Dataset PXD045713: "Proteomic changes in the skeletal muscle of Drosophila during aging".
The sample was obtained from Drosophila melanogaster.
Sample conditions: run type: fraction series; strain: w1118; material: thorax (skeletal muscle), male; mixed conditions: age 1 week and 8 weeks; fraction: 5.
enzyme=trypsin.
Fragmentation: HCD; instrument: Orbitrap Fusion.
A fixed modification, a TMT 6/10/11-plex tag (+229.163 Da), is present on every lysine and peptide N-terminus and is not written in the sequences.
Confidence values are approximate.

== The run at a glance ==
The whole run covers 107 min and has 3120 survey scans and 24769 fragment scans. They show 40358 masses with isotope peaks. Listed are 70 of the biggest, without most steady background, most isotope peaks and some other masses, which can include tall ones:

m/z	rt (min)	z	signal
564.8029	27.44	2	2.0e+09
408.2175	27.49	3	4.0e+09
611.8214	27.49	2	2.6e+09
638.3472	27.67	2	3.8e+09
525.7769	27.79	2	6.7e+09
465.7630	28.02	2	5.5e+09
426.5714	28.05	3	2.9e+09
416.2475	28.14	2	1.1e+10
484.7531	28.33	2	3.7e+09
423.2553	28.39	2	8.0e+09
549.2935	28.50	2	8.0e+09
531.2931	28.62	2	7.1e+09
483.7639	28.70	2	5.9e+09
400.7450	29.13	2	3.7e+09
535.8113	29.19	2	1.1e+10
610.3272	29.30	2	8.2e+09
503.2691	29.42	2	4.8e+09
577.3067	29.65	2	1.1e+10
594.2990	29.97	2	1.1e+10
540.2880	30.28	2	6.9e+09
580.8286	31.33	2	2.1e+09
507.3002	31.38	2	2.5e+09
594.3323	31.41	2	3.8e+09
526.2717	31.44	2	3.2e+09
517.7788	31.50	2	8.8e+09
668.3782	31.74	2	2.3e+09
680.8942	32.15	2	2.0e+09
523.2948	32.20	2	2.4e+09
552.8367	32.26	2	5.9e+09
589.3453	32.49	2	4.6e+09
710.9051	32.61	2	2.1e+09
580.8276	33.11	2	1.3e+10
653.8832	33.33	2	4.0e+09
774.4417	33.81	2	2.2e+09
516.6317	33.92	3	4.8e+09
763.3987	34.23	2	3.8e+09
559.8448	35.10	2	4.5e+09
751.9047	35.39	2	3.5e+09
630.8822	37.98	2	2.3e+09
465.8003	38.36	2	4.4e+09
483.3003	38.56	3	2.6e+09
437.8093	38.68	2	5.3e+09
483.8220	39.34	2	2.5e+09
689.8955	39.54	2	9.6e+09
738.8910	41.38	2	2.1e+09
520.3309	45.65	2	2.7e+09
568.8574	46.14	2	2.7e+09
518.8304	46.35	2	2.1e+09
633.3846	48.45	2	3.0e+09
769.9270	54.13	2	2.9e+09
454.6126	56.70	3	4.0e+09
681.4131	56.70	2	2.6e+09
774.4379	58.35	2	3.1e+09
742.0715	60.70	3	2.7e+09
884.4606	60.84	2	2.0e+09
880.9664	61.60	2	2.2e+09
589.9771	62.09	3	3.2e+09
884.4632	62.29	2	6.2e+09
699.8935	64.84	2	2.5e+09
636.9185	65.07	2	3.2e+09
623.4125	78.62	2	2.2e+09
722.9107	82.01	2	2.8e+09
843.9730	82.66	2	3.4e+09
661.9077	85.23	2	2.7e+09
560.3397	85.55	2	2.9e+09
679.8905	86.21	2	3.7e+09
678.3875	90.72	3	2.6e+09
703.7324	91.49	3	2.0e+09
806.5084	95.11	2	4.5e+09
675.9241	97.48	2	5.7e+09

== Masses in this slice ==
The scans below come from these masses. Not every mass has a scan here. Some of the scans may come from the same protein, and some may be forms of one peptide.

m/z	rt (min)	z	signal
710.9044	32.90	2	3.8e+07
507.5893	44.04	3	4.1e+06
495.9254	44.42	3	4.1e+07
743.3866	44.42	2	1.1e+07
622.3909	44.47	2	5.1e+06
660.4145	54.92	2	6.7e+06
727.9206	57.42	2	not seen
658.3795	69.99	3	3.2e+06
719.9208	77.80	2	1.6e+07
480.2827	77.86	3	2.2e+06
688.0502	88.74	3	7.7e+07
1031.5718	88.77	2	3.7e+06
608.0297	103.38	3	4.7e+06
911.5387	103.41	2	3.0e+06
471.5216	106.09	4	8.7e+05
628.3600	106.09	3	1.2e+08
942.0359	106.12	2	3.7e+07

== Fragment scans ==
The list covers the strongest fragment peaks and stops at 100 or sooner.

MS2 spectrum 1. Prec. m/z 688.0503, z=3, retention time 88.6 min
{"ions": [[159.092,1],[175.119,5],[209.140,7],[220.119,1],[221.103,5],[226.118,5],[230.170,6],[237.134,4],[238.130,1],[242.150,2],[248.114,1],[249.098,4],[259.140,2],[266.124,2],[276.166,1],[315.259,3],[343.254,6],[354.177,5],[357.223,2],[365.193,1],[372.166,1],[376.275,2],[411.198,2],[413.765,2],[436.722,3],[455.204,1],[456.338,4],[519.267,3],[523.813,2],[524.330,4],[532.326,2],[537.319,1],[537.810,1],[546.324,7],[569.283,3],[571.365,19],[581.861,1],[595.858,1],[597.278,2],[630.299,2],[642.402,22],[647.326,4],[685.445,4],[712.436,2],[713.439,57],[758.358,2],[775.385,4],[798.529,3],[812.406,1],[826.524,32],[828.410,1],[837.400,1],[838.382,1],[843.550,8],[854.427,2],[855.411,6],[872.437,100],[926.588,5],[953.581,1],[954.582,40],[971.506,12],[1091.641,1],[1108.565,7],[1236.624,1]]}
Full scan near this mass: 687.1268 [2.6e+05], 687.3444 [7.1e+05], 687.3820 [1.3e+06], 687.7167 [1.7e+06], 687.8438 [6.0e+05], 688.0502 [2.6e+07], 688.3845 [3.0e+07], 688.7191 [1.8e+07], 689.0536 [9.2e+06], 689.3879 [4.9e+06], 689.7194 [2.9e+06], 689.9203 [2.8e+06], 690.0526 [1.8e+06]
Peptide call: ILDAALQHVPQQGWTR
How sure: 99%
Not ruled out: none in contention
Source protein: Ubiquinone biosynthesis protein COQ9, mitochondrial (Coq9, Q8MKN0)
What each peak is: 159.092 imm W, 175.119 y1, 209.140 HV-CO internal, 226.118 PQ internal, 230.170 cleaved tag, 237.134 HV internal, 238.130 QH-CO internal, 242.150 LQ internal, 259.140 y2-NH3, 266.124 QH internal, 276.166 y2, 315.259 a1, 343.254 b1, 354.177 PQQ internal, 365.193 QHV internal, 372.166 QGW internal, 411.198 PQQG internal, 436.722 y7^2+, 456.338 b2, 519.267 y4, 537.319 b8-H2O^2+, 537.810 b8-NH3^2+, 546.324 b8^2+, 571.365 b3, 595.858 b9^2+, 597.278 PQQGW internal, 630.299 y5-NH3, 642.402 b4, 647.326 y5, 685.445 a5, 713.439 b5, 758.358 y6-NH3, 775.385 y6, 798.529 a6, 826.524 b6, 854.427 y7-H2O, 855.411 y7-NH3, 872.437 y7, 926.588 a7, 954.582 b7, 971.506 y8, 1091.641 b8, 1108.565 y9, 1236.624 y10

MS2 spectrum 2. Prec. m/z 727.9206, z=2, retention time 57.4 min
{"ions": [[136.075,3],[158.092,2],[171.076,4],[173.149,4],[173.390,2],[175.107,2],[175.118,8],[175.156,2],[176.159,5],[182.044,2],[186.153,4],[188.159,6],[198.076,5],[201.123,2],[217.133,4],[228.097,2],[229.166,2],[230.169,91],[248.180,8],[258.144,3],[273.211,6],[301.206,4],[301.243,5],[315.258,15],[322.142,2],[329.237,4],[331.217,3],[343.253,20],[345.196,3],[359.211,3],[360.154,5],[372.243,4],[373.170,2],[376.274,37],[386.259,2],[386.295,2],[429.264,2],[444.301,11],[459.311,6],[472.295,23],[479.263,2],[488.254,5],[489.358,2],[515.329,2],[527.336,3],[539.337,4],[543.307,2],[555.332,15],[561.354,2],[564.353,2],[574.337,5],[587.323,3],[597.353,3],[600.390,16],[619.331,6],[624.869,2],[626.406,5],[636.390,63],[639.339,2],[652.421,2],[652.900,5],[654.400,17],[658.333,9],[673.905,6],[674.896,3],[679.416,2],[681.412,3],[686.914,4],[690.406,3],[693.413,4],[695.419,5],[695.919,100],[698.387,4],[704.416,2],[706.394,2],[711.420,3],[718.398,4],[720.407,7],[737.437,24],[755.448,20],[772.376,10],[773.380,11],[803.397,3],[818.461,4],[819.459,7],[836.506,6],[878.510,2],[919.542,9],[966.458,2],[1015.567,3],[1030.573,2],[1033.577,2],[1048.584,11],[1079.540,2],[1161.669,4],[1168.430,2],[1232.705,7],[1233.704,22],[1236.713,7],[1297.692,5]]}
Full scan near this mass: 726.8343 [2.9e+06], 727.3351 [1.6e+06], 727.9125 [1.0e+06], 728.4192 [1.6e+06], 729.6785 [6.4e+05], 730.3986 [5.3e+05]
Peptide call: LEM[+15.9949]VTPYK
How sure: 99%
Not ruled out: none in contention
Source protein: Ubiquinone biosynthesis protein COQ9, mitochondrial (Coq9, Q8MKN0)
What each peak is: 136.075 imm Y, 230.169 cleaved tag, 315.258 a1, 343.253 b1, 376.274 y1, 444.301 a2, 472.295 b2, 539.337 y2, 555.332 b3-CH4SO, 619.331 b3, 636.390 y3, 654.400 b4-CH4SO, 690.406 a4, 695.919 p-CH4SO^2+, 718.398 b4, 720.407 y4-NH3, 737.437 y4, 755.448 b5-CH4SO, 836.506 y5, 919.542 y6-CH4SO, 1015.567 b7-CH4SO, 1048.584 y7-CH4SO

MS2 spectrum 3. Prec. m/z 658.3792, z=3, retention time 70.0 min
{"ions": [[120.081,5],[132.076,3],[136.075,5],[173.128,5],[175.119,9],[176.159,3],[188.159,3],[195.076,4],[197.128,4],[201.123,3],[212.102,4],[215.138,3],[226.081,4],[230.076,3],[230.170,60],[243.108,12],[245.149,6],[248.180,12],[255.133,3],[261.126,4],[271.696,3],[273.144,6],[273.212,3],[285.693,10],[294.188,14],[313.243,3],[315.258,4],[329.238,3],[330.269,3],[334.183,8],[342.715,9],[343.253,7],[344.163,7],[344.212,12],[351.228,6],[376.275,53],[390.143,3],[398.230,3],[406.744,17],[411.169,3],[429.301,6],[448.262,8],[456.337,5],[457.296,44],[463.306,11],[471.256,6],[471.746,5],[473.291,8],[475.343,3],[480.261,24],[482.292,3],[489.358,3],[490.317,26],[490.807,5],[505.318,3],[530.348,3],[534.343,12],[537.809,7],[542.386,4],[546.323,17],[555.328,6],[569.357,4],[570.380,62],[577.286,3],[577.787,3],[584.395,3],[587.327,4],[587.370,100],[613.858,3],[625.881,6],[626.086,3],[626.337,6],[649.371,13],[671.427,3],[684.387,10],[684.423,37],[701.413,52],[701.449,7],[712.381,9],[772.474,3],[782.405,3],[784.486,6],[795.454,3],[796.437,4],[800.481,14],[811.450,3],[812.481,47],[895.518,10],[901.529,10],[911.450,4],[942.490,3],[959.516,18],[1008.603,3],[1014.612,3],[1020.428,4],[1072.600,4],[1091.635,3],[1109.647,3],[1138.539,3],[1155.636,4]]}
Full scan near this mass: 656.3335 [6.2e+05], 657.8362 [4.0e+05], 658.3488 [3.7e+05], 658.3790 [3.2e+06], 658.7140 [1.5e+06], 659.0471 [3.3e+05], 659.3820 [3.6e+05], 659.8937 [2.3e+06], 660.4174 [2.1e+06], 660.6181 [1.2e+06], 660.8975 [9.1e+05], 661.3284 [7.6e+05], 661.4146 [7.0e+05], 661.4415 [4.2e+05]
Peptide call: NLINQM[+15.9949]LTVNPNK
How sure: 99%
Not ruled out: none in contention
Source protein: Calcium/calmodulin-dependent protein kinase type II alpha chain (CaMKII, Q00168)
What each peak is: 173.128 TV-CO internal, 197.128 LT-H2O internal, 201.123 TV internal, 212.102 NP internal, 215.138 LT internal, 230.170 cleaved tag, 243.108 NQ internal, 261.126 M[+15.9949]L internal, 294.188 y3^2+, 344.212 b1, 376.275 y1, 390.143 NQM[+15.9949] internal, 429.301 a2, 457.296 b2, 473.291 y2-NH3, 490.317 y2, 542.386 a3, 569.357 y3-H2O, 570.380 b3, 587.370 y3, 684.387 y4-NH3, 684.423 b4, 701.413 y4, 784.486 a5, 795.454 b5-NH3, 800.481 y5, 812.481 b5, 895.518 b6-CH4SO, 901.529 y6, 942.490 b6-NH3, 959.516 b6, 1008.603 b7-CH4SO, 1014.612 y7, 1072.600 b7, 1109.647 b8-CH4SO, 1155.636 b8-H2O

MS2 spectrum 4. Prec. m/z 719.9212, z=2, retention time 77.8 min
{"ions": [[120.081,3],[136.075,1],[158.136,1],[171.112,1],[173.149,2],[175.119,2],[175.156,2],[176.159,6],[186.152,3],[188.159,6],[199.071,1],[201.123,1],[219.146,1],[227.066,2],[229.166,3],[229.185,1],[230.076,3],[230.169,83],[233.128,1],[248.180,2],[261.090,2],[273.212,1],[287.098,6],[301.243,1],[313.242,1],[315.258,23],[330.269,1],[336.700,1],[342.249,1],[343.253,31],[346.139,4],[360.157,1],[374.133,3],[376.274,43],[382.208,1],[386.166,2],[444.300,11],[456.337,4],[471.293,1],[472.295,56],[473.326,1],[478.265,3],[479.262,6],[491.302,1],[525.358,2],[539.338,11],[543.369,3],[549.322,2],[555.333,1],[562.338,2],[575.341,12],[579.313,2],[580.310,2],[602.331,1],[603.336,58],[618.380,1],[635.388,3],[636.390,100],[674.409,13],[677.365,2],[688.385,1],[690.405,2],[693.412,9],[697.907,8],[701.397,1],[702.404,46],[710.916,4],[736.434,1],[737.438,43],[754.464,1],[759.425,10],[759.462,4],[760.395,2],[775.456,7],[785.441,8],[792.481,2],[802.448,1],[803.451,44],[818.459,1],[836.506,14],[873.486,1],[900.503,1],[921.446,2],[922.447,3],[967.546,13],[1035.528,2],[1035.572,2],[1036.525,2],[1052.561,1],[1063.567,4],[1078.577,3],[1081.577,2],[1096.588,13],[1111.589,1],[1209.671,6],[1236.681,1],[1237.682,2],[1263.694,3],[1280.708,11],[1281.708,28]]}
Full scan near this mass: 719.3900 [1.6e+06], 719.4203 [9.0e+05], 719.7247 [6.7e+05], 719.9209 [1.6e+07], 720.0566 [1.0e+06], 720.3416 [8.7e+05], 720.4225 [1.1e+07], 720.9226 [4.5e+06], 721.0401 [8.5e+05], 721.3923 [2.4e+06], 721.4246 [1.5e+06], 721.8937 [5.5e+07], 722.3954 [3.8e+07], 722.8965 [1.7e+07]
Compared with scan 2, this peptide measures about 16.00 Da lighter. Recurring here: scan 2's b1, b2, y1, y2, y3, y4 and y5. Shifted by that mass: scan 2's b3 to 603.336, b4 to 702.404.
Peptide call: LEMVTPYK
How sure: 99%
Not ruled out: none in contention
Source protein: Ubiquinone biosynthesis protein COQ9, mitochondrial (Coq9, Q8MKN0)
What each peak is: 136.075 imm Y, 201.123 VT internal, 230.169 cleaved tag, 261.090 EM internal, 315.258 a1, 343.253 b1, 360.157 EMV internal, 376.274 y1, 444.300 a2, 472.295 b2, 539.338 y2, 575.341 a3, 603.336 b3, 618.380 y3-H2O, 636.390 y3, 674.409 a4, 702.404 b4, 710.916 p-H2O^2+, 737.438 y4, 775.456 a5, 785.441 b5-H2O, 803.451 b5, 836.506 y5, 900.503 b6, 967.546 y6, 1035.572 a7, 1063.567 b7, 1078.577 y7-H2O, 1096.588 y7

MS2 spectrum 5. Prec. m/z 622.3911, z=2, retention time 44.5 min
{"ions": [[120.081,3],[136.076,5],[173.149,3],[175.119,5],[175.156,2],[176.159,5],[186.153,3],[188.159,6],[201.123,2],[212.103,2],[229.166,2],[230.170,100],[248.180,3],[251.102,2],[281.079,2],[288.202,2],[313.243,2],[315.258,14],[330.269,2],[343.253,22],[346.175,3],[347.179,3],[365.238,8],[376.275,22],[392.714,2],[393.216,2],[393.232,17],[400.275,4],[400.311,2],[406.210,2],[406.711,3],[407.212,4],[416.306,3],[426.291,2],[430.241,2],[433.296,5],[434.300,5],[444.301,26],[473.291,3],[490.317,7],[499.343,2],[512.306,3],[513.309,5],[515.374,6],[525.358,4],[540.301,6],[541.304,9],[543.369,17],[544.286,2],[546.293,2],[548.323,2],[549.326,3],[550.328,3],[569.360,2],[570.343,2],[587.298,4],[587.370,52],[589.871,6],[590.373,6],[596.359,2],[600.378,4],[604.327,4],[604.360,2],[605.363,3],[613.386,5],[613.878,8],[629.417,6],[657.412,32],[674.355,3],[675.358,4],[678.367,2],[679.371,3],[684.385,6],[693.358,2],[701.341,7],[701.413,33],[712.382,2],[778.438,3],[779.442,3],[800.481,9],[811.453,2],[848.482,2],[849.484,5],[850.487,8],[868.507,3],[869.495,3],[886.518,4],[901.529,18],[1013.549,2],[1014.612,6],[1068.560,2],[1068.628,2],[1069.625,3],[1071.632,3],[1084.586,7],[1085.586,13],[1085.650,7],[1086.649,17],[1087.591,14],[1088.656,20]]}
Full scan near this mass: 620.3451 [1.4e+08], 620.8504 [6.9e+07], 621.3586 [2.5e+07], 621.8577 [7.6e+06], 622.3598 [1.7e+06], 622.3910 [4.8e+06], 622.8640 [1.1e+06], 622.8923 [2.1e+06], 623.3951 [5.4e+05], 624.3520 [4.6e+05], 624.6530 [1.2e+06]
Against scan 3, this peptide measures about 729.35 Da lighter. The peaks in common include that scan's y1, y2, y3, y4, y5 and y6. Moved by the same mass: that scan's b7 to 343.253 (b1 here).
Peptide call: LTVNPNK
How sure: 99%
Not ruled out: none in contention
Source protein: Calcium/calmodulin-dependent protein kinase type II alpha chain (CaMKII, Q00168)
What each peak is: 201.123 TV internal, 212.103 NP internal, 230.170 cleaved tag, 315.258 a1, 343.253 b1, 376.275 y1, 416.306 a2, 426.291 b2-H2O, 444.301 b2, 473.291 y2-NH3, 490.317 y2, 515.374 a3, 525.358 b3-H2O, 543.369 b3, 569.360 y3-H2O, 570.343 y3-NH3, 587.370 y3, 613.386 p-H2O^2+, 613.878 p-NH3^2+, 629.417 a4, 657.412 b4, 684.385 y4-NH3, 701.413 y4, 800.481 y5, 868.507 b6, 901.529 y6

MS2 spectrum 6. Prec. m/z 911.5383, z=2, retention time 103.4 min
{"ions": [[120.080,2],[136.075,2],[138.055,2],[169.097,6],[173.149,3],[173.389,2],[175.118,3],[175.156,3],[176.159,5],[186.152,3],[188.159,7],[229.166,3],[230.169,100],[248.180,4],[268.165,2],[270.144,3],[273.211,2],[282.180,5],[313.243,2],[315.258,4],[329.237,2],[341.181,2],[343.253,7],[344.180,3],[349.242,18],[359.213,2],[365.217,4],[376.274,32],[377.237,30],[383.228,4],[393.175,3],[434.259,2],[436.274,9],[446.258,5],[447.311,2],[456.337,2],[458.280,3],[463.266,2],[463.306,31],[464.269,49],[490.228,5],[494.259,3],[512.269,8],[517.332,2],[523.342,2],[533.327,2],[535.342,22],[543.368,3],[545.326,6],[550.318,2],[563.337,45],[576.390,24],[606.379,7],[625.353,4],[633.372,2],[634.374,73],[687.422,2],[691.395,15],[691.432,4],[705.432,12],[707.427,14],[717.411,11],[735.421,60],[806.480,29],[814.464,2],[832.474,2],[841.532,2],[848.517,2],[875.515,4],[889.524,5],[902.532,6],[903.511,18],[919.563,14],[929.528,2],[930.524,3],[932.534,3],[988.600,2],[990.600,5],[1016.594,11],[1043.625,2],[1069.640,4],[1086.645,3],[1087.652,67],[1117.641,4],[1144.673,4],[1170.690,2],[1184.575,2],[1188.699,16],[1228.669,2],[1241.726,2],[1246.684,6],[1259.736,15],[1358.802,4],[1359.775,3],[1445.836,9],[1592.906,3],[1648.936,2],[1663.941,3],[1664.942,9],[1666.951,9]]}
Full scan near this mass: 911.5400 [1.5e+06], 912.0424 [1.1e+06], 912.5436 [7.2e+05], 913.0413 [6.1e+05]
Peptide call: FSVATPAITELSK
How sure: 99%
Not ruled out: none in contention
Source protein: Proteasome-associated protein ECM29 homolog (CG8858, Q9V677)
What each peak is: 120.080 imm F, 169.097 PA internal, 230.169 cleaved tag, 270.144 ATP internal, 282.180 PAI internal, 341.181 ATPA internal, 344.180 ITE internal, 349.242 a1, 376.274 y1, 377.237 b1, 383.228 TPAI internal, 436.274 a2, 446.258 b2-H2O, 463.306 y2, 464.269 b2, 512.269 PAITE internal, 535.342 a3, 545.326 b3-H2O, 563.337 b3, 576.390 y3, 606.379 a4, 625.353 PAITEL internal, 634.374 b4, 687.422 y4-H2O, 705.432 y4, 707.427 a5, 717.411 b5-H2O, 735.421 b5, 806.480 y5, 814.464 b6-H2O, 832.474 b6, 875.515 a7, 902.532 p-H2O^2+, 903.511 b7, 919.563 y6, 988.600 a8, 990.600 y7, 1016.594 b8, 1069.640 y8-H2O, 1087.652 y8, 1117.641 b9, 1170.690 y9-H2O, 1188.699 y9, 1228.669 b10-H2O, 1241.726 y10-H2O, 1246.684 b10, 1259.736 y10, 1358.802 y11, 1359.775 b11, 1445.836 y12

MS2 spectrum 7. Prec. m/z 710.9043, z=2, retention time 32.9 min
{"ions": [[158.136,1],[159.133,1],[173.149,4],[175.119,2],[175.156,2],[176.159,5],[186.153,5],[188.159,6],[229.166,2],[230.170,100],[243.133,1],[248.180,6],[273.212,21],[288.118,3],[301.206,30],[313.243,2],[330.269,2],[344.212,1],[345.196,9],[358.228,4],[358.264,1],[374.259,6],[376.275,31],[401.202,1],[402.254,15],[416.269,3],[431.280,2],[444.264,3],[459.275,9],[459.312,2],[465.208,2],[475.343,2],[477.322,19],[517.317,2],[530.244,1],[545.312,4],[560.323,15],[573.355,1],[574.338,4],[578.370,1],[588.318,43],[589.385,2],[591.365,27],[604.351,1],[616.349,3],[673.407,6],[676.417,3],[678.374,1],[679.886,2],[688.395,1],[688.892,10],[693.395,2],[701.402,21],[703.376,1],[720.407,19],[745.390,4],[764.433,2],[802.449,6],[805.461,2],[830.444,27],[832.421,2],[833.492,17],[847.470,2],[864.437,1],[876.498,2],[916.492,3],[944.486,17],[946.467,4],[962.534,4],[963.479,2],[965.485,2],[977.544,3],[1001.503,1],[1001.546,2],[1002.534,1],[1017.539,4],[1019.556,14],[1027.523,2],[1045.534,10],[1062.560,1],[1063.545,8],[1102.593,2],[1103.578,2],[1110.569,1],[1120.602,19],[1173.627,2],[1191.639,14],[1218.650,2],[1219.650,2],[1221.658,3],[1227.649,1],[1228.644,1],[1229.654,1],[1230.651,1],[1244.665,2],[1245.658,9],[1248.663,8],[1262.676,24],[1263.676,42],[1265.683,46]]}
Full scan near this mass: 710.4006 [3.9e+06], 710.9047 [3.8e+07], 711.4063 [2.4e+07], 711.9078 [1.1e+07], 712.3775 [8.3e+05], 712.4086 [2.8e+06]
Peptide call: ATGELENTK
How sure: 99%
Not ruled out: none in contention
Source protein: Proteasome-associated protein ECM29 homolog (CG8858, Q9V677)
What each peak is: 230.170 cleaved tag, 243.133 EL internal, 273.212 a1, 288.118 TGE internal, 301.206 b1, 358.264 y1-H2O, 374.259 a2, 376.275 y1, 401.202 TGEL internal, 402.254 b2, 431.280 a3, 459.275 b3, 459.312 y2-H2O, 477.322 y2, 560.323 a4, 573.355 y3-H2O, 574.338 y3-NH3, 588.318 b4, 591.365 y3, 673.407 a5, 701.402 b5, 703.376 y4-NH3, 720.407 y4, 802.449 a6, 830.444 b6, 833.492 y5, 916.492 a7, 944.486 b7, 962.534 y6, 1001.546 y7-H2O, 1002.534 y7-NH3, 1017.539 a8, 1019.556 y7, 1027.523 b8-H2O, 1045.534 b8, 1102.593 y8-H2O, 1103.578 y8-NH3, 1120.602 y8
Likely also present: DVTAESNVK/2 at m/z 710.91, with 444.264 b2, 475.343 y2, 545.312 b3, 589.385 y3, 616.349 b4, 676.417 y4, 745.390 b5, 805.461 y5, 832.421 b6, 876.498 y6, 946.467 b7, 977.544 y7

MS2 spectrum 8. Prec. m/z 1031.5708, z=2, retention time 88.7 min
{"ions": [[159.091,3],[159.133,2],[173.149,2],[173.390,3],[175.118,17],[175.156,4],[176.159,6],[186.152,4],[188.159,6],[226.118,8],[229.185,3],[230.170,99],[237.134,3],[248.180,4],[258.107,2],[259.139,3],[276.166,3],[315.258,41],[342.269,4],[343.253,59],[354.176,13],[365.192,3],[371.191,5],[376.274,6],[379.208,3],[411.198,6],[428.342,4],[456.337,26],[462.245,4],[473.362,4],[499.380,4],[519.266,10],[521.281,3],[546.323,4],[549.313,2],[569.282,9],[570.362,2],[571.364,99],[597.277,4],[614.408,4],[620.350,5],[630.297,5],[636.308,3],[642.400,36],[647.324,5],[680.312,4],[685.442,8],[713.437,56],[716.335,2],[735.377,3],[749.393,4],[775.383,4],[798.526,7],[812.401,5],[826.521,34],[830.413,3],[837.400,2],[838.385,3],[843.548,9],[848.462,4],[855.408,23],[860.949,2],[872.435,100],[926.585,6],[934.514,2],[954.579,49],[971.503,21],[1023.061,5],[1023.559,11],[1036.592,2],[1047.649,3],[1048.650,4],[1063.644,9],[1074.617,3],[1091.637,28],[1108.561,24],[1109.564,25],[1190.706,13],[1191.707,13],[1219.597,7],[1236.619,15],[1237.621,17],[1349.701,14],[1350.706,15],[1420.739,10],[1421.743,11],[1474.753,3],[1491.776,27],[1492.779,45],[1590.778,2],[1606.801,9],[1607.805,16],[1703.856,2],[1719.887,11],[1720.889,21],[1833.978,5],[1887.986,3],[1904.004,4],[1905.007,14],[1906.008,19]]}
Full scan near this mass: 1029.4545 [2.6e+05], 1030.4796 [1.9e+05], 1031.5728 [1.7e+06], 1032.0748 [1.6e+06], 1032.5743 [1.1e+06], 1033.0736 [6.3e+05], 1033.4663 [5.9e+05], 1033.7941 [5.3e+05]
The same neutral mass as scan 1, at another charge and at about the same time. The peaks in common include scan 1's y2, y4, y5, y6, y7, y8, y9 and y10.
Peptide call: ILDAALQHVPQQGWTR
How sure: 99%
Not ruled out: none in contention
Source protein: Ubiquinone biosynthesis protein COQ9, mitochondrial (Coq9, Q8MKN0)
What each peak is: 159.091 imm W, 175.118 y1, 226.118 PQ internal, 230.170 cleaved tag, 237.134 HV internal, 258.107 DAA internal, 259.139 y2-NH3, 276.166 y2, 315.258 a1, 343.253 b1, 354.176 PQQ internal, 365.192 QHV internal, 371.191 LDAA internal, 379.208 LQH internal, 411.198 PQQG internal, 428.342 a2, 456.337 b2, 462.245 y3, 519.266 y4, 546.323 b8^2+, 571.364 b3, 597.277 PQQGW internal, 614.408 a4, 630.297 y5-NH3, 642.400 b4, 647.324 y5, 685.442 a5, 713.437 b5, 775.383 y6, 798.526 a6, 826.521 b6, 855.408 y7-NH3, 872.435 y7, 926.585 a7, 954.579 b7, 971.503 y8, 1023.061 p-NH3^2+, 1023.559 p-NH3^2+ M+1, 1063.644 a8, 1074.617 b8-NH3, 1091.637 b8, 1108.561 y9, 1109.564 y9 M+1, 1190.706 b9, 1191.707 b9 M+1, 1219.597 y10-NH3, 1236.619 y10, 1237.621 y10 M+1, 1349.701 y11, 1350.706 y11 M+1, 1420.739 y12, 1421.743 y12 M+1, 1474.753 y13-NH3, 1491.776 y13, 1492.779 y13 M+1, 1606.801 y14, 1607.805 y14 M+1, 1719.887 y15, 1720.889 y15 M+1

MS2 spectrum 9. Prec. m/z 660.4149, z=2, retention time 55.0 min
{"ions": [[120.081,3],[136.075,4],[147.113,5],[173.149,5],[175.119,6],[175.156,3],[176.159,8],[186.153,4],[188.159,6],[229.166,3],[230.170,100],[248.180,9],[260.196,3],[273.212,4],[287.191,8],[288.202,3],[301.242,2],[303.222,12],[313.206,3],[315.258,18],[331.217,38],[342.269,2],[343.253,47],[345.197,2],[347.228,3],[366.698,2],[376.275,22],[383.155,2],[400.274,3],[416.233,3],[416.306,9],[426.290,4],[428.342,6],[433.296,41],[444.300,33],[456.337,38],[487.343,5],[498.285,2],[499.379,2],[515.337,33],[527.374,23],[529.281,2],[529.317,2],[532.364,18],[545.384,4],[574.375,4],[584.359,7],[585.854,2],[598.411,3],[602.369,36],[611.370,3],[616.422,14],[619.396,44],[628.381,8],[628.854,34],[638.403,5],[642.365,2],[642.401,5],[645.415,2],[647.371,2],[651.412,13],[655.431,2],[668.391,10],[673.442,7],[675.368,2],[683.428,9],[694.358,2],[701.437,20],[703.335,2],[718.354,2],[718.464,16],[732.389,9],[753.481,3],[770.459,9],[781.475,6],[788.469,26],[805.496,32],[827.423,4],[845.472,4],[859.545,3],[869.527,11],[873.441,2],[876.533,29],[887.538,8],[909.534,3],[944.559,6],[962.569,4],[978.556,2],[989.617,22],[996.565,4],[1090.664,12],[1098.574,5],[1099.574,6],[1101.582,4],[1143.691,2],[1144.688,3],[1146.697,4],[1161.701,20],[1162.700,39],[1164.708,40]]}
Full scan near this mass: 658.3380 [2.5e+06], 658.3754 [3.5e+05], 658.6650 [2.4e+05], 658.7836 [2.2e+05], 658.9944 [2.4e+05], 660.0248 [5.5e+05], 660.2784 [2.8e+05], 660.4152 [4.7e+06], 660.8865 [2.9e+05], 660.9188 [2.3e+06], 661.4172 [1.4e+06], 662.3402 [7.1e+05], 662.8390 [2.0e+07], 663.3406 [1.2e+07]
Peptide call: TLASVSVGK
How sure: 99%
Not ruled out: none in contention
Source protein: RE73736p (spoon, Q7KVW1)
What each peak is: 230.170 cleaved tag, 303.222 a1, 331.217 b1, 376.275 y1, 416.306 a2, 426.290 b2-H2O, 433.296 y2, 444.300 b2, 487.343 a3, 515.337 b3, 532.364 y3, 574.375 a4, 584.359 b4-H2O, 602.369 b4, 619.396 y4, 651.412 p-H2O^2+, 673.442 a5, 683.428 b5-H2O, 701.437 b5, 718.464 y5, 770.459 b6-H2O, 788.469 b6, 805.496 y6, 859.545 a7, 869.527 b7-H2O, 876.533 y7, 887.538 b7, 944.559 b8, 989.617 y8

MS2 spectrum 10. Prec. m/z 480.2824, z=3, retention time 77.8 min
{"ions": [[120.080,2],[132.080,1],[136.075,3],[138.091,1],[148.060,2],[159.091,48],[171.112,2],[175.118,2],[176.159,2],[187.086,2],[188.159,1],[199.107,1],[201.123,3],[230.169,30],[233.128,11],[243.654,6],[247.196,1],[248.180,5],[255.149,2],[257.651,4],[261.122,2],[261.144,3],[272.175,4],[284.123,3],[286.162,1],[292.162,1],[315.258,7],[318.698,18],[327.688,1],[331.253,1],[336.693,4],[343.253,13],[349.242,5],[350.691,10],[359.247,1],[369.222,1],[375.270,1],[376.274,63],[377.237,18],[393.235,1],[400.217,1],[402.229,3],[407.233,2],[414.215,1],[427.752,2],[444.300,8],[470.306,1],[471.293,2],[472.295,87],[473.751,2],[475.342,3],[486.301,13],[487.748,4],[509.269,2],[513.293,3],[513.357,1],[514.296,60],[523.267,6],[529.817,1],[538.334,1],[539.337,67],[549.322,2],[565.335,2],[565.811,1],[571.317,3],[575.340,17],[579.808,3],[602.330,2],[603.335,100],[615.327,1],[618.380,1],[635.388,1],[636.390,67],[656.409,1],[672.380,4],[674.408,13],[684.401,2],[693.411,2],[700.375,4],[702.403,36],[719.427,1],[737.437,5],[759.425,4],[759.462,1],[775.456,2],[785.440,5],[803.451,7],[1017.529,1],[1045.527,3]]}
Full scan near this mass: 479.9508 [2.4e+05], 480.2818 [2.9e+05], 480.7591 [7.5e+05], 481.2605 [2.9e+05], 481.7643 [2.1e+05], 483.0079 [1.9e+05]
The same neutral mass as scan 4, at another charge and at about the same time. Recurring here: that scan's b2, b3, b4, b5, y1, y2, y3 and y4.
Peptide call: LEMVTPYK
How sure: 99%
Not ruled out: none in contention
Source protein: Ubiquinone biosynthesis protein COQ9, mitochondrial (Coq9, Q8MKN0)
What each peak is: 136.075 imm Y, 171.112 TP-CO internal, 199.107 TP internal, 201.123 VT internal, 230.169 cleaved tag, 233.128 PY-CO internal, 261.122 PY internal, 315.258 a1, 318.698 y3^2+, 343.253 b1, 359.247 y1-NH3, 369.222 y4^2+, 376.274 y1, 444.300 a2, 472.295 b2, 539.337 y2, 575.340 a3, 603.335 b3, 618.380 y3-H2O, 636.390 y3, 674.408 a4, 702.403 b4, 719.427 y4-H2O, 737.437 y4, 775.456 a5, 785.440 b5-H2O, 803.451 b5

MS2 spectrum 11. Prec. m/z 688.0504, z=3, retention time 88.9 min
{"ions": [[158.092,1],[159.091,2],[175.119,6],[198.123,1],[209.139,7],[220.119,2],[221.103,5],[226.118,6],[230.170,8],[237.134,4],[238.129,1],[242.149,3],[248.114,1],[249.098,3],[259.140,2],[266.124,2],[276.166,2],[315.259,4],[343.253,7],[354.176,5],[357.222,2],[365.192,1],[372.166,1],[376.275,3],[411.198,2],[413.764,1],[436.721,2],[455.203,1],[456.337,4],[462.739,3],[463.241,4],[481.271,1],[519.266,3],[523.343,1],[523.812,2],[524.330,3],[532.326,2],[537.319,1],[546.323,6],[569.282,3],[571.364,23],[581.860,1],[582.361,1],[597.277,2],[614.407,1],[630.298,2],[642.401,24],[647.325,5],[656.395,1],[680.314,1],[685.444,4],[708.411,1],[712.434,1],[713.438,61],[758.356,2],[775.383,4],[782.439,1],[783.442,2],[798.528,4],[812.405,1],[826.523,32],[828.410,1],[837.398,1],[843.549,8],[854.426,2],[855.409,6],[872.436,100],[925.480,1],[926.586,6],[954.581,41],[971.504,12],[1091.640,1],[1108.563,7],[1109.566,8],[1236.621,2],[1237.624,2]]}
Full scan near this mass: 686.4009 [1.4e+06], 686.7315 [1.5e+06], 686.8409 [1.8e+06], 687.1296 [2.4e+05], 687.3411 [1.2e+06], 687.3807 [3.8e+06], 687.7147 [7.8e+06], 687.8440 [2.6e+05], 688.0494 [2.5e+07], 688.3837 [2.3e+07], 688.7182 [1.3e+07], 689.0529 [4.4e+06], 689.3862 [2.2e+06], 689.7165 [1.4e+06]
Same precursor as scan 1 and at about the same time. Shared peaks include scan 1's y4, y5, y6, y7, y7^2+, y8, y9 and y10.
Peptide call: ILDAALQHVPQQGWTR
How sure: 99%
Not ruled out: none in contention
Source protein: Ubiquinone biosynthesis protein COQ9, mitochondrial (Coq9, Q8MKN0)
What each peak is: 158.092 y1-NH3, 159.091 imm W, 175.119 y1, 198.123 PQ-CO internal, 209.139 HV-CO internal, 226.118 PQ internal, 230.170 cleaved tag, 237.134 HV internal, 238.129 QH-CO internal, 242.149 LQ internal, 259.140 y2-NH3, 266.124 QH internal, 276.166 y2, 315.259 a1, 343.253 b1, 354.176 PQQ internal, 365.192 QHV internal, 372.166 QGW internal, 411.198 PQQG internal, 436.721 y7^2+, 456.337 b2, 519.266 y4, 537.319 b8-H2O^2+, 546.323 b8^2+, 571.364 b3, 597.277 PQQGW internal, 614.407 a4, 630.298 y5-NH3, 642.401 b4, 647.325 y5, 685.444 a5, 708.411 b11^2+, 713.438 b5, 758.356 y6-NH3, 775.383 y6, 798.528 a6, 826.523 b6, 854.426 y7-H2O, 855.409 y7-NH3, 872.436 y7, 926.586 a7, 954.581 b7, 971.504 y8, 1091.640 b8, 1108.563 y9, 1109.566 y9 M+1, 1236.621 y10, 1237.624 y10 M+1

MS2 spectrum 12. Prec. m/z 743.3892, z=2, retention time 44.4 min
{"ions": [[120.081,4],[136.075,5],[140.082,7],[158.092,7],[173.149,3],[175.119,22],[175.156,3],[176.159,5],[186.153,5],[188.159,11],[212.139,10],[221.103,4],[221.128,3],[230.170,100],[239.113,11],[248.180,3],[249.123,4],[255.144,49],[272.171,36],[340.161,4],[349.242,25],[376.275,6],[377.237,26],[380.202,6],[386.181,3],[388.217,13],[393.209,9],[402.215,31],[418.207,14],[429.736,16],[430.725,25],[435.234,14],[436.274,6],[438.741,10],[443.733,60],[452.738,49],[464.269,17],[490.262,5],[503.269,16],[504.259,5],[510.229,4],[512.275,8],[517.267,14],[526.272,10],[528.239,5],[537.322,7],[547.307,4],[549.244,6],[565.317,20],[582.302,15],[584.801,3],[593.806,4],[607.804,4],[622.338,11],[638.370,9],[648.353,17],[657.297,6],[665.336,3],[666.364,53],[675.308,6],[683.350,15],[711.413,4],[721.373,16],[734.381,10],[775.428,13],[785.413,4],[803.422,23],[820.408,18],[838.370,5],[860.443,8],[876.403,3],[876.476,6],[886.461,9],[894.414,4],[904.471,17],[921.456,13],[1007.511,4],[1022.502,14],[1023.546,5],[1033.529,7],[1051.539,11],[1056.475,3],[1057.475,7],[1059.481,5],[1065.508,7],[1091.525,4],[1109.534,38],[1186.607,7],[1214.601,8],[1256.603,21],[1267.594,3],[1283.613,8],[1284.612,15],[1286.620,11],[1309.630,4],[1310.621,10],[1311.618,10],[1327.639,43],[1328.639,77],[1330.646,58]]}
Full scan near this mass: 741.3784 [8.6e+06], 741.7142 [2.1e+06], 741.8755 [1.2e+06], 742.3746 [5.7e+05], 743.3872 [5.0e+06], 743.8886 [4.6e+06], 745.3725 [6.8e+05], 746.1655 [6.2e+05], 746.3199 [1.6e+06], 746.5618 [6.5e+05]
Peptide call: FSTTHTFYPR
How sure: 99%
Not ruled out: none in contention
Source protein: FI20020p1 (Nt5c, A1Z7V9)
What each peak is: 120.081 imm F, 136.075 imm Y, 158.092 y1-NH3, 175.119 y1, 221.103 TH-H2O internal, 221.128 TF-CO internal, 230.170 cleaved tag, 239.113 TH internal, 249.123 TF internal, 255.144 y2-NH3, 272.171 y2, 340.161 TTH internal, 349.242 a1, 377.237 b1, 386.181 HTF internal, 393.209 b5-H2O^2+, 402.215 b5^2+, 418.207 y3-NH3, 435.234 y3, 436.274 a2, 443.733 b6-H2O^2+, 452.738 b6^2+, 464.269 b2, 517.267 b7-H2O^2+, 526.272 b7^2+, 537.322 a3, 547.307 b3-H2O, 549.244 HTFY internal, 565.317 b3, 582.302 y4, 607.804 b8^2+, 638.370 a4, 648.353 b4-H2O, 665.336 y5-H2O, 666.364 b4, 683.350 y5, 734.381 p-H2O^2+, 775.428 a5, 785.413 b5-H2O, 803.422 b5, 820.408 y6, 876.476 a6, 886.461 b6-H2O, 904.471 b6, 921.456 y7, 1022.502 y8, 1023.546 a7, 1033.529 b7-H2O, 1051.539 b7, 1091.525 y9-H2O, 1109.534 y9, 1186.607 a8, 1214.601 b8

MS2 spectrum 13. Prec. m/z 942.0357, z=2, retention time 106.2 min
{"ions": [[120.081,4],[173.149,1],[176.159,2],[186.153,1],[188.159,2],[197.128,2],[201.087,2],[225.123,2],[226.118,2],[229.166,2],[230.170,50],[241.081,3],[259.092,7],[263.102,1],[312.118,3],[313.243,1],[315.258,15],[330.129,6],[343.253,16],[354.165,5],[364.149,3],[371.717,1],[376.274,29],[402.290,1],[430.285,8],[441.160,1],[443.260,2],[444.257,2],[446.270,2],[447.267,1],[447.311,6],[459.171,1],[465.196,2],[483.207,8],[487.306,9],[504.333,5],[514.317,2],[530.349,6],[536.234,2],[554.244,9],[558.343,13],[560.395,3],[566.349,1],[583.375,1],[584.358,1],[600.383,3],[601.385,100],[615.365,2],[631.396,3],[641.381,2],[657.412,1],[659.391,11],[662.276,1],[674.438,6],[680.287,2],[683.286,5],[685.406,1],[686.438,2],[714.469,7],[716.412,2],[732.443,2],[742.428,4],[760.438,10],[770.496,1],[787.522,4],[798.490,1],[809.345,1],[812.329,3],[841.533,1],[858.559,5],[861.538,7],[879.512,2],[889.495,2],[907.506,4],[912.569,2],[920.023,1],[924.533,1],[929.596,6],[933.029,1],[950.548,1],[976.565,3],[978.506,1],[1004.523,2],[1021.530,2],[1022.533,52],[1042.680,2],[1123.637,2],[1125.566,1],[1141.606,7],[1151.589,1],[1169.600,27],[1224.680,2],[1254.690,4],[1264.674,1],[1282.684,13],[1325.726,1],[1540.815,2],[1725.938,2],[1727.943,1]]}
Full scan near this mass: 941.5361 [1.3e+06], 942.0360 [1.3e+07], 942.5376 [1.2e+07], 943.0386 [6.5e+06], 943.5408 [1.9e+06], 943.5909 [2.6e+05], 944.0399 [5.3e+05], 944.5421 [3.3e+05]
Peptide call: ISGATTFDFIPQK
How sure: 99%
Not ruled out: none in contention
Source protein: Calcium/calmodulin-dependent protein kinase type II alpha chain (CaMKII, Q00168)
What each peak is: 120.081 imm F, 226.118 PQ internal, 230.170 cleaved tag, 263.102 FD internal, 315.258 a1, 343.253 b1, 364.149 TFD internal, 376.274 y1, 402.290 a2, 430.285 b2, 465.196 TTFD internal, 487.306 b3, 504.333 y2, 530.349 a4, 558.343 b4, 583.375 y3-H2O, 584.358 y3-NH3, 601.385 y3, 631.396 a5, 641.381 b5-H2O, 659.391 b5, 714.469 y4, 732.443 a6, 742.428 b6-H2O, 760.438 b6, 861.538 y5, 879.512 a7, 889.495 b7-H2O, 907.506 b7, 933.029 p-H2O^2+, 976.565 y6, 1004.523 b8-H2O, 1022.533 b8, 1123.637 y7, 1141.606 a9, 1151.589 b9-H2O, 1169.600 b9, 1224.680 y8, 1254.690 a10, 1264.674 b10-H2O, 1282.684 b10, 1325.726 y9, 1540.815 y12

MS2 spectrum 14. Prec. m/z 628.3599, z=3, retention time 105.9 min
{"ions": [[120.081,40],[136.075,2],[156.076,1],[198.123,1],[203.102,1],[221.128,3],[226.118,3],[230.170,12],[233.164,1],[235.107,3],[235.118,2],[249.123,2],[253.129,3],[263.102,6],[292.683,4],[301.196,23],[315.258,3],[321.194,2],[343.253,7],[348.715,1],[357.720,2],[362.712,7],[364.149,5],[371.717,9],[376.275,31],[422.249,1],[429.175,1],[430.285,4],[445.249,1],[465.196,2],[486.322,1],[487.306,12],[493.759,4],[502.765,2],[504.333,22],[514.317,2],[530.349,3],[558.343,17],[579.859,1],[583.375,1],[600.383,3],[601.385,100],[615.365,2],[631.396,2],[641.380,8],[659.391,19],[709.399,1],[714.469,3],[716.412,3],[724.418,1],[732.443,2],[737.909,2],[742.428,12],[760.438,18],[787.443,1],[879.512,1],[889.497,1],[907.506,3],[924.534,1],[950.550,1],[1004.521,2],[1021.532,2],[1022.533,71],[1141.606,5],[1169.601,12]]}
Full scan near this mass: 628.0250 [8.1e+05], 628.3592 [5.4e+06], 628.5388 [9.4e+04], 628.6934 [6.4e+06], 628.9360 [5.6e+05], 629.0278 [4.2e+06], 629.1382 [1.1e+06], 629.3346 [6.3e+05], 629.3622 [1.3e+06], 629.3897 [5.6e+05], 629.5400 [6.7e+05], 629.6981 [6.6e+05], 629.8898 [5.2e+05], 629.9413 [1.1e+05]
The same neutral mass as scan 13, in a different charge state and at about the same time. The peaks in common include scan 13's b6, b7, b8, b9, y1, y2, y3 and y4.
Peptide call: ISGATTFDFIPQK
How sure: 99%
Not ruled out: none in contention
Source protein: Calcium/calmodulin-dependent protein kinase type II alpha chain (CaMKII, Q00168)
What each peak is: 120.081 imm F, 198.123 PQ-CO internal, 203.102 TT internal, 221.128 TF-CO internal, 226.118 PQ internal, 230.170 cleaved tag, 235.107 FD-CO internal, 249.123 TF internal, 263.102 FD internal, 292.683 y3-NH3^2+, 301.196 y3^2+, 315.258 a1, 343.253 b1, 364.149 TFD internal, 376.275 y1, 430.285 b2, 465.196 TTFD internal, 486.322 y2-H2O, 487.306 b3, 504.333 y2, 530.349 a4, 558.343 b4, 583.375 y3-H2O, 601.385 y3, 631.396 a5, 641.380 b5-H2O, 659.391 b5, 714.469 y4, 732.443 a6, 742.428 b6-H2O, 760.438 b6, 879.512 a7, 889.497 b7-H2O, 907.506 b7, 1004.521 b8-H2O, 1022.533 b8, 1141.606 a9, 1169.601 b9

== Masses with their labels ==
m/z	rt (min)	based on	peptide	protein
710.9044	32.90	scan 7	ATGELENTK	CG8858
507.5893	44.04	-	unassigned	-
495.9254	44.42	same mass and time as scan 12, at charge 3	FSTTHTFYPR	Nt5c
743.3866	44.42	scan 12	FSTTHTFYPR	Nt5c
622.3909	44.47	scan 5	LTVNPNK	CaMKII
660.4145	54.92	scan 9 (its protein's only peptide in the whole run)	TLASVSVGK	spoon (rests on one peptide)
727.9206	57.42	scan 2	LEM[+15.9949]VTPYK	Coq9
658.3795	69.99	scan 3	NLINQM[+15.9949]LTVNPNK	CaMKII
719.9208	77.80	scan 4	LEMVTPYK	Coq9
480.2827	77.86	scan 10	LEMVTPYK	Coq9
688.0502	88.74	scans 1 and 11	ILDAALQHVPQQGWTR	Coq9
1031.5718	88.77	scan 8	ILDAALQHVPQQGWTR	Coq9
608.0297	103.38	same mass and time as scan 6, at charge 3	FSVATPAITELSK	CG8858
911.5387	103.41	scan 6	FSVATPAITELSK	CG8858
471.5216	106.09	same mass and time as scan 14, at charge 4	ISGATTFDFIPQK	CaMKII
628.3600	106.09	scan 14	ISGATTFDFIPQK	CaMKII
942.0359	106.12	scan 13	ISGATTFDFIPQK	CaMKII

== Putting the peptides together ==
- Scans 1, 2, 4, 8, 10 and 11: 2 peptides of Ubiquinone biosynthesis protein COQ9, mitochondrial (Coq9, Q8MKN0). These scans cover residues 113-128 and 197-204 of its 326 residues.
- Scans 3, 5, 13 and 14: 3 peptides of Calcium/calmodulin-dependent protein kinase type II alpha chain (CaMKII, Q00168). These scans cover residues 247-259 and 518-530 of its 530 residues.
- Scans 6 and 7: 2 peptides of Proteasome-associated protein ECM29 homolog (CG8858, Q9V677). These scans cover residues 244-256 and 1325-1333 of its 1890 residues.